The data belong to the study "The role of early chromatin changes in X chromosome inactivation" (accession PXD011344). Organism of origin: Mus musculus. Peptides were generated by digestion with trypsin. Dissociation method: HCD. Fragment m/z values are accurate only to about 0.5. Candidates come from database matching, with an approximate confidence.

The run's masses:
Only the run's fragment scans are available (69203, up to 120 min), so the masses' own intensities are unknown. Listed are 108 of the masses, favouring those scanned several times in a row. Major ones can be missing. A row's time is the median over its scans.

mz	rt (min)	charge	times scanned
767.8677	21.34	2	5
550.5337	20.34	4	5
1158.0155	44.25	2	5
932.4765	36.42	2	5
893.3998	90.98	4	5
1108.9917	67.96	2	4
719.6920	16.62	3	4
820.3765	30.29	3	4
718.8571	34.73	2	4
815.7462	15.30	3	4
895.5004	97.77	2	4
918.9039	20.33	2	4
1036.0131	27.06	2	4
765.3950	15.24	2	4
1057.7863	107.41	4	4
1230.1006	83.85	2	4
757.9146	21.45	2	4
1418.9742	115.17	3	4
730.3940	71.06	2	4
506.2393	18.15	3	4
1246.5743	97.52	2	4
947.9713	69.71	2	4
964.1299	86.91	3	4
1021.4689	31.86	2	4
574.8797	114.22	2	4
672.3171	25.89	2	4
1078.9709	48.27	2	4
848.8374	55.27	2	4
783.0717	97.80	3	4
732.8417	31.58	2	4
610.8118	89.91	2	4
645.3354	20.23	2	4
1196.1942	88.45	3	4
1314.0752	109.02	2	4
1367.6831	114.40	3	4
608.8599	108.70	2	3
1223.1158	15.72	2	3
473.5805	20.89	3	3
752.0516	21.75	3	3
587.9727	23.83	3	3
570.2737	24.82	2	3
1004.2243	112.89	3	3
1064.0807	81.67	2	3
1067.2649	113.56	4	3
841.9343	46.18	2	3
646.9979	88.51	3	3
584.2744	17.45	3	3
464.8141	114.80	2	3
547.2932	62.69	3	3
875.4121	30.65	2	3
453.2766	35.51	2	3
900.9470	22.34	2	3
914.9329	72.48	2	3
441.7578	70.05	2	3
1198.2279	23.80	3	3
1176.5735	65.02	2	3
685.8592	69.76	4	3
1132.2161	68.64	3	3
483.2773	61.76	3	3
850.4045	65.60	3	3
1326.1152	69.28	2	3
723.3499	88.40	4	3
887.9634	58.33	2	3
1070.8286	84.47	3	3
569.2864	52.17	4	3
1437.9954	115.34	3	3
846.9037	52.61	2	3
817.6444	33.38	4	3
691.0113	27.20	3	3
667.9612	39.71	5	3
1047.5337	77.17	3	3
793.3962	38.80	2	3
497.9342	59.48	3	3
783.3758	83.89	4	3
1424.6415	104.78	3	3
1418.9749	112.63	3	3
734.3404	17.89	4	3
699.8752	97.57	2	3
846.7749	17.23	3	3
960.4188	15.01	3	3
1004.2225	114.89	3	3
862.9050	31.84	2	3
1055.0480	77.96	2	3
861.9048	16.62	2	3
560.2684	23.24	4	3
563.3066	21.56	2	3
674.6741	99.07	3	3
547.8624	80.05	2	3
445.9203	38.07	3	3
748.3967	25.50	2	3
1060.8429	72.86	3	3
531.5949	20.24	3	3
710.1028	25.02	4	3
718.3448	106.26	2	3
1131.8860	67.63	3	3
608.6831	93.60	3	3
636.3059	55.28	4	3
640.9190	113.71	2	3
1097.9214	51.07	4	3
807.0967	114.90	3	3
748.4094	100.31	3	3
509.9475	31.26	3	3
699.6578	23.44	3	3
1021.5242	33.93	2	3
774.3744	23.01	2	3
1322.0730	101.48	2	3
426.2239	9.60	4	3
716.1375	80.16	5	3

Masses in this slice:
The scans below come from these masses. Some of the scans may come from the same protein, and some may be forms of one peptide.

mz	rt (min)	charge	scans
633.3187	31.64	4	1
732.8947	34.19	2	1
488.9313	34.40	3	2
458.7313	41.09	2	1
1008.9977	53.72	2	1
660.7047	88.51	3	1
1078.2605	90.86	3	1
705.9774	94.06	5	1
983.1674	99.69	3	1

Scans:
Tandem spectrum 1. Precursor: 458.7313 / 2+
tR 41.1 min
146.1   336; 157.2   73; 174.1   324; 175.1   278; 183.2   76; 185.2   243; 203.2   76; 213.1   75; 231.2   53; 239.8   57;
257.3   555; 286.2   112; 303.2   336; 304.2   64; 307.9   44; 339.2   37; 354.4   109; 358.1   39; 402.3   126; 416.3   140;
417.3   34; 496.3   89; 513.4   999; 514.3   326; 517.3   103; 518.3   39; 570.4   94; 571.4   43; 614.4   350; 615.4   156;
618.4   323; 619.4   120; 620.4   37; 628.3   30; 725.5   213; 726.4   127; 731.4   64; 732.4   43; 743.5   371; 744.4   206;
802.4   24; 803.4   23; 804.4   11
Fragment ions:
mz,ion
175.1,y(1) +R
416.3,y(3) +IQ
513.4,y(4) +P
257.3,y(4)^2
614.4,y(5) +T
307.9,y(5)^2
743.5,y(6) +E
174.1,b(1) +[Acetyl]-M
157.2,y(1)-18
286.2,y(2)-17
496.3,y(4)-17
146.1,a(1)
303.2,b(2) or y(2)
725.5,y(6)-18 or b(6)-17
417.3,y(3)+i
514.3,y(4)+i
615.4,y(5)+i
744.4,y(6)+i
Candidate sequences: {"[Acetyl]-METPIQR": "99%"}
Source protein: MISP family member 3 (Misp3, A0A087WQ89)

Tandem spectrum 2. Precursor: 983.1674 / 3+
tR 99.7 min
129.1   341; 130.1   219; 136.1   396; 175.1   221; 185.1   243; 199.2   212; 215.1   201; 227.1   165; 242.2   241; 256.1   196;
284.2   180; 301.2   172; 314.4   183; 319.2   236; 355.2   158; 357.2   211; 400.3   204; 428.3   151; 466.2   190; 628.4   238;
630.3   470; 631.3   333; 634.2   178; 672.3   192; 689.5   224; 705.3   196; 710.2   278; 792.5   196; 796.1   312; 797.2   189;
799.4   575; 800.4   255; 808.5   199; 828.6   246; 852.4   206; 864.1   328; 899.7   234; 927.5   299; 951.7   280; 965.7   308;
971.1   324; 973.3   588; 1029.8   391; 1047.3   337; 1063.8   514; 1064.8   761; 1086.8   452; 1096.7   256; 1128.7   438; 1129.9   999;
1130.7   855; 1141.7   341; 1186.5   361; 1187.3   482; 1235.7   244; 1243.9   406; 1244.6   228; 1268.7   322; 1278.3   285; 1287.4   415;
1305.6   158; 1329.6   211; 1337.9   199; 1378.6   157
Fragment ions:
mz,ion
319.2,y(2) +HY
466.2,y(3) +F
792.5,y(6) +LNV
1305.6,y(10)
796.1,y(13)^2 +GLD
852.4,y(14)^2 +L
973.3,y(16)^2 +LQ
1029.8,y(17)^2 +L
1086.8,y(18)^2 +N
1129.9,y(19)^2 +S
1186.5,y(20)^2 +L
1243.9,y(21)^2 +N
1287.4,y(22)^2 +S
1337.9,y(23)^2 +T
689.5,b(7)
301.2,y(2)-18
1278.3,y(22)-18^2
256.1,b(3)-18
357.2,b(4)-18
672.3,b(7)-17
136.1,imm Y
Candidate sequences: {"ATTTSNLSNLLQLGLDENNRLNVFHY": "99%"}
Source protein: Centrosomal protein of 164 kDa (Cep164, Q5DU05)

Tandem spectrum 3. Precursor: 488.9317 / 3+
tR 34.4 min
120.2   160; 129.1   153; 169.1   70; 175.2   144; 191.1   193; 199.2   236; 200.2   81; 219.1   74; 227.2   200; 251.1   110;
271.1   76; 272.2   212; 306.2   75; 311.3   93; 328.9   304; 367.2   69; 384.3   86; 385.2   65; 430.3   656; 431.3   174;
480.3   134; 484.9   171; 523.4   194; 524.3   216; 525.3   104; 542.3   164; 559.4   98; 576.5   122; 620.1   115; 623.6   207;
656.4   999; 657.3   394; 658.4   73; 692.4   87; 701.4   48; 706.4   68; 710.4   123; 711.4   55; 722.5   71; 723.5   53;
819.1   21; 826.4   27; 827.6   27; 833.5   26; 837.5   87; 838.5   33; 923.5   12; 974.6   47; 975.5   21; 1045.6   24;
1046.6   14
Fragment ions:
mz,ion
175.2,y(1) +R
430.3,y(4) +PSA
559.4,y(5) +E
656.4,y(6) +P
328.9,y(6)^2
826.4,y(8) +AV
923.5,y(9) +P
271.1,b(3) +QAA
384.3,b(4) +L
542.3,b(6) +AS
710.4,b(8) +PA
367.2,b(4)-17
524.3,b(6)-18
311.3,b(7)-18^2
692.4,b(8)-18
431.3,y(4)+i
657.3,y(6)+i
711.4,b(8)+i
Candidate sequences: {"QAALASPAVPEPSAR": "99%"}
Source protein: MISP family member 3 (Misp3, A0A087WQ89)

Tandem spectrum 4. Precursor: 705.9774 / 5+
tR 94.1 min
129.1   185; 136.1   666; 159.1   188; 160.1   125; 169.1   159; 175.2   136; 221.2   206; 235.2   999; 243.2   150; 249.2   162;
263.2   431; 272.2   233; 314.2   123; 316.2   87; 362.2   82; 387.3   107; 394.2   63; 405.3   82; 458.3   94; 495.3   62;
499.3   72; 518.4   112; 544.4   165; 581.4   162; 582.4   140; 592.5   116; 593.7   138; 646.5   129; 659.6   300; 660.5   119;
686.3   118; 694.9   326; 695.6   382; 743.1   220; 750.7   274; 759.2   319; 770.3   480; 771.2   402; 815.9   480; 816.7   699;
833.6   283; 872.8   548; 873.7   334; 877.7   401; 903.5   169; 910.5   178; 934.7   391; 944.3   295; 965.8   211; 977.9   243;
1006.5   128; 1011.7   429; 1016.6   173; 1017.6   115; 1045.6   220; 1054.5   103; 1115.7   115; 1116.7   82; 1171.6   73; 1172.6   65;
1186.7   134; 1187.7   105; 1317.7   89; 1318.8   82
Fragment ions:
mz,ion
405.3,y(3) +EEK
518.4,y(4) +I
646.5,y(5) +K
903.5,y(7) +KE
1016.6,y(8) +I
1115.7,y(9) +V
1186.7,y(10) +A
1317.7,y(11) +M
659.6,y(11)^2
759.2,y(13)^2 +QA
815.9,y(14)^2 +N
965.8,y(17)^2 +SVL
910.5,y(24)^3
977.9,y(26)^3 +TT
263.2,b(2) +YV
394.2,b(3) +M
495.3,b(4) +T
129.1,y(1)-18
387.3,y(3)-18
833.6,b(15)-18^2
235.2,a(2)
694.9,y(12)^2 or y(19)-18^3
872.8,y(15)^2 or y(23)^3
136.1,imm Y
1017.6,y(8)+i
1116.7,y(9)+i
1187.7,y(10)+i
1318.8,y(11)+i
Candidate sequences: {"YVMTTTTLERTEGLSVLNQAMAVIKEKIEEK": "99%"}
Source protein: Eukaryotic translation initiation factor 2 subunit 1 (Eif2s1, Q6ZWX6)

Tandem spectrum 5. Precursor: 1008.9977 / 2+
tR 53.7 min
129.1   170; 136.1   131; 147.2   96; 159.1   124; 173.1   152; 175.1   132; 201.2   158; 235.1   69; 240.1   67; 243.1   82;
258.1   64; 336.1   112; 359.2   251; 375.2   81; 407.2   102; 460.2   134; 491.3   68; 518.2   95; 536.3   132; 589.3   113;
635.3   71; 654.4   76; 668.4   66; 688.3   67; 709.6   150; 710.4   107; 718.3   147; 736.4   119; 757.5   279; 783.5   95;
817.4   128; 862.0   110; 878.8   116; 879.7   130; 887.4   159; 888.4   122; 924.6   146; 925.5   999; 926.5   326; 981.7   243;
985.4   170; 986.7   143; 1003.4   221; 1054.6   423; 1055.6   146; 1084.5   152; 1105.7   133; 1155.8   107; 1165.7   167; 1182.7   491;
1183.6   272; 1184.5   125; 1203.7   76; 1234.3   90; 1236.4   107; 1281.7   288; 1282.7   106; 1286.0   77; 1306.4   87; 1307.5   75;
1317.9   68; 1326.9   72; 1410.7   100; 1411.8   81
Fragment ions:
mz,ion
175.1,y(1) +R
359.2,y(3) +PS
460.2,y(4) +T
757.5,y(7) +PSL
925.5,y(9) +PA
1054.6,y(10) +E
1182.7,y(11) +Q
1281.7,y(12) +V
1410.7,y(13) +E
201.2,b(2) +SI
536.3,b(5) +YGD
736.4,b(7) +AE
1165.7,y(11)-17
518.2,b(5)-18
589.3,b(6)-18
718.3,b(7)-18
817.4,b(8)-18
173.1,a(2)
336.1,a(3)
136.1,imm Y
926.5,y(9)+i
1055.6,y(10)+i
1183.6,y(11)+i
1282.7,y(12)+i
1411.8,y(13)+i
Candidate sequences: {"SIYGDAEVQEPAPSLTPSR": "99%"}
Source protein: MISP family member 3 (Misp3, A0A087WQ89)

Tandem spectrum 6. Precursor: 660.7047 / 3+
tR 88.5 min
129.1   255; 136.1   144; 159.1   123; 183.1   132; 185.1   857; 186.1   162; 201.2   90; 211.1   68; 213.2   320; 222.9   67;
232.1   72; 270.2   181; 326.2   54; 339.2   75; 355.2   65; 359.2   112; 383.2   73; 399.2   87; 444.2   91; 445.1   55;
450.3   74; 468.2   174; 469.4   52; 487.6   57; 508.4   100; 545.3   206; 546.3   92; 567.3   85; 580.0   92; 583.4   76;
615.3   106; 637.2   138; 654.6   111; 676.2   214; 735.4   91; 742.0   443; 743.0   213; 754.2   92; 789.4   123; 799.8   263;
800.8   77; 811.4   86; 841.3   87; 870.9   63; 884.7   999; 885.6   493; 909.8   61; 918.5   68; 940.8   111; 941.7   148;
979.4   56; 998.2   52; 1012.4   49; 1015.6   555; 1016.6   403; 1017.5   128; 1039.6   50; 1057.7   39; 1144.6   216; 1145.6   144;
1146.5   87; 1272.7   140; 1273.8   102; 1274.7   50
Fragment ions:
mz,ion
359.2,y(3) +LAR
545.3,y(4) +W
789.4,y(6) +LM
918.5,y(7) +E
1015.6,y(8) +P
508.4,y(8)^2
1144.6,y(9) +E
1272.7,y(10) +K
637.2,y(10)^2
742.0,y(12)^2 +PI
799.8,y(13)^2 +D
884.7,y(15)^2 +GI
940.8,y(16)^2 +I
213.2,b(2) +VI
270.2,b(3) +G
383.2,b(4) +I
811.4,b(14)^2
185.1,a(2)
567.3,a(6)
159.1,imm W
546.3,y(4)+i
1016.6,y(8)+i
1145.6,y(9)+i
1273.8,y(10)+i
Candidate sequences: {"VIGIDPIKEPELMWLAR": "99%"}
Source protein: Centrosomal protein of 164 kDa (Cep164, Q5DU05)

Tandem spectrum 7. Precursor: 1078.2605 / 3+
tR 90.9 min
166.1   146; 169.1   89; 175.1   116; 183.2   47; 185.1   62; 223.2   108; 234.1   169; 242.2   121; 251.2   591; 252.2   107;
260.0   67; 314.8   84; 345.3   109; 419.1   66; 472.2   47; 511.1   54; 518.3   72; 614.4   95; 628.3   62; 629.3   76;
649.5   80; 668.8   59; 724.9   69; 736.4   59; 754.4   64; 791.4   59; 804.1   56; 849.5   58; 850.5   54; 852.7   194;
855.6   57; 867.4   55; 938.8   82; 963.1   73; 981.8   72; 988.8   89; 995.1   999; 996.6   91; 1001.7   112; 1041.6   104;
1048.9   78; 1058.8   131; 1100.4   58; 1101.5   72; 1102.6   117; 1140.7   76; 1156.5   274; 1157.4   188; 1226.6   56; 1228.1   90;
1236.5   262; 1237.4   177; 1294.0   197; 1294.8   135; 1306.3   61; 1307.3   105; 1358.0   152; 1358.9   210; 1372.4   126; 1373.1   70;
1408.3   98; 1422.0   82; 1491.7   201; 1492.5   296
Fragment ions:
mz,ion
175.1,y(1) +R
166.1,y(2)^2 +R
1226.6,y(10)
804.1,y(14)^2
852.7,y(15)^2 +P
1001.7,y(18)^2 +GQL
1156.5,y(21)^2 +PVL
1236.5,y(23)^2 +GC
1294.0,y(24)^2 +D
1358.0,y(25)^2 +Q
938.8,y(26)^3 +V
251.2,b(2) +LH
419.1,b(4) +PA
518.3,b(5) +V
628.3,b(6)-18
629.3,b(6)-17
1100.4,b(11)-17
223.2,a(2)
Candidate sequences: {"LHPAVQDGCPVLGQLPPLVAPSLLEQEVRR via the M+1 peak": "65%", "LHPAVQDGCPVLGQ[Deamidated]LPPLVAPSLLEQEVRR": "10%", "LHPAVQDGCPVLGQLPPLVAPSLLEQ[Deamidated]EVRR": "5%"}
Source protein: MISP family member 3 (Misp3, A0A087WQ89)

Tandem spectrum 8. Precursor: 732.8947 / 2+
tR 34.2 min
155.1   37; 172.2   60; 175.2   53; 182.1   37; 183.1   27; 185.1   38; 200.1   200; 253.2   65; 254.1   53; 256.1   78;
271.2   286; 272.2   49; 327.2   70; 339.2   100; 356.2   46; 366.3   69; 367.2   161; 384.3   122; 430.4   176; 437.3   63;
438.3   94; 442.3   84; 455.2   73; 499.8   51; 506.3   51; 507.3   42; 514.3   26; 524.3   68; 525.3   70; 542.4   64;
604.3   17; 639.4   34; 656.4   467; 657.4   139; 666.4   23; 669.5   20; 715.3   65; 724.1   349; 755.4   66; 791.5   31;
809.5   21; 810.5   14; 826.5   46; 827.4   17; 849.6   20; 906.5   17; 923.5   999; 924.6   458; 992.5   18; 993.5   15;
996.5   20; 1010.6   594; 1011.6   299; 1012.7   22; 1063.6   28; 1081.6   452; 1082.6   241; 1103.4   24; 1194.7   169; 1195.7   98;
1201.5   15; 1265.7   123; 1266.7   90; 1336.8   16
Same neutral mass as scan 3, at another charge and at about the same time. The peaks in common include scan 3's b(3), b(4), b(6), y(1), y(4), y(6), y(8) and y(9).
Fragment ions:
mz,ion
175.2,y(1) +R
430.4,y(4) +PSA
656.4,y(6) +PE
755.4,y(7) +V
826.5,y(8) +A
923.5,y(9) +P
1010.6,y(10) +S
1081.6,y(11) +A
1194.7,y(12) +L
1265.7,y(13) +A
1336.8,y(14) +A
200.1,b(2) +QA
271.2,b(3) +A
384.3,b(4) +L
455.2,b(5) +A
542.4,b(6) +S
639.4,b(7) +P
992.5,y(10)-18
1063.6,y(11)-18
182.1,b(2)-18
253.2,b(3)-18
366.3,b(4)-18
367.2,b(4)-17
437.3,b(5)-18
438.3,b(5)-17
524.3,b(6)-18
525.3,b(6)-17
791.5,b(9)-18
172.2,a(2)
356.2,a(4)
514.3,a(6)
724.1,precursor-18^2
657.4,y(6)+i
827.4,y(8)+i
924.6,y(9)+i
1011.6,y(10)+i
1082.6,y(11)+i
1195.7,y(12)+i
1266.7,y(13)+i
Candidate sequences: {"QAALASPAVPEPSAR": "99%"}
Source protein: MISP family member 3 (Misp3, A0A087WQ89)

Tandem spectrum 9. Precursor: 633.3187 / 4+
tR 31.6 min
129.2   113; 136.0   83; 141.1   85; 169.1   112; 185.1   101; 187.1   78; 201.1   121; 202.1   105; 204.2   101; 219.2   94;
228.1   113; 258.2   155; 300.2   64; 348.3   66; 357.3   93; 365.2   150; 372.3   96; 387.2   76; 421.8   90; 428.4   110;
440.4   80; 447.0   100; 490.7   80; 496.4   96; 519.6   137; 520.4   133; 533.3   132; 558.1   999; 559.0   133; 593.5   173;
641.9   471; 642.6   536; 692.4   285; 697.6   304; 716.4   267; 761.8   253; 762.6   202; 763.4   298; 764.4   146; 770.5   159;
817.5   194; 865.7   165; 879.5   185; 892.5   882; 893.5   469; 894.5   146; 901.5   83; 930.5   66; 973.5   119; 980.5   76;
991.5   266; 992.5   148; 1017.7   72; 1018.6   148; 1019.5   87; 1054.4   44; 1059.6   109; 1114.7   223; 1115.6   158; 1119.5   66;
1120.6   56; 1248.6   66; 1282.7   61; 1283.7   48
Fragment ions:
mz,ion
204.2,y(2) +GK
716.4,y(7)
817.5,y(8) +T
930.5,y(9) +L
1017.7,y(10) +S
1114.7,y(11) +P
558.1,y(11)^2
593.5,y(12)^2 +A
1282.7,y(13) +P
641.9,y(13)^2
428.4,y(13)^3
770.5,y(15)^2 +QE
357.3,b(3) +RSI
692.4,b(6) +YGD
763.4,b(7) +A
892.5,b(8) +E
447.0,b(8)^2
991.5,b(9) +V
496.4,b(9)^2
1119.5,b(10) +Q
1248.6,b(11) +E
187.1,y(2)-17
697.6,y(14)-18^2
973.5,b(9)-18
129.2,a(1) or y(1)-18
136.0,imm Y
764.4,b(7)+i
893.5,b(8)+i
992.5,b(9)+i
1115.6,y(11)+i
1120.6,b(10)+i
1283.7,y(13)+i
Candidate sequences: {"RSIYGDAEVQEPAPSLTPSRGDGK": "99%"}
Source protein: MISP family member 3 (Misp3, A0A087WQ89)

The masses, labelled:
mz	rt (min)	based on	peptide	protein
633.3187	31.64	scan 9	RSIYGDAEVQEPAPSLTPSRGDGK	Misp3
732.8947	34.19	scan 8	QAALASPAVPEPSAR	Misp3
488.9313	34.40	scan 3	QAALASPAVPEPSAR	Misp3
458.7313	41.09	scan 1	[Acetyl]-METPIQR	Misp3
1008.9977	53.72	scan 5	SIYGDAEVQEPAPSLTPSR	Misp3
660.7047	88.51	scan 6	VIGIDPIKEPELMWLAR	Cep164
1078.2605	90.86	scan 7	LHPAVQDGCPVLGQLPPLVAPSLLEQEVRR via the M+1 peak (modification uncertain)	Misp3
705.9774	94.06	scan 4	YVMTTTTLERTEGLSVLNQAMAVIKEKIEEK	Eif2s1
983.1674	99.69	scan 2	ATTTSNLSNLLQLGLDENNRLNVFHY	Cep164

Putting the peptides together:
- Scans 1, 3, 5, 7, 8 and 9: 5 peptides of MISP family member 3 (Misp3, A0A087WQ89). These scans cover residues 1-7, 76-90, 123-152 and 165-188 of its 206 residues.
- Scans 2 and 6: 2 peptides of Centrosomal protein of 164 kDa (Cep164, Q5DU05). These scans cover residues 35-51 and 1421-1446 of its 1446 residues.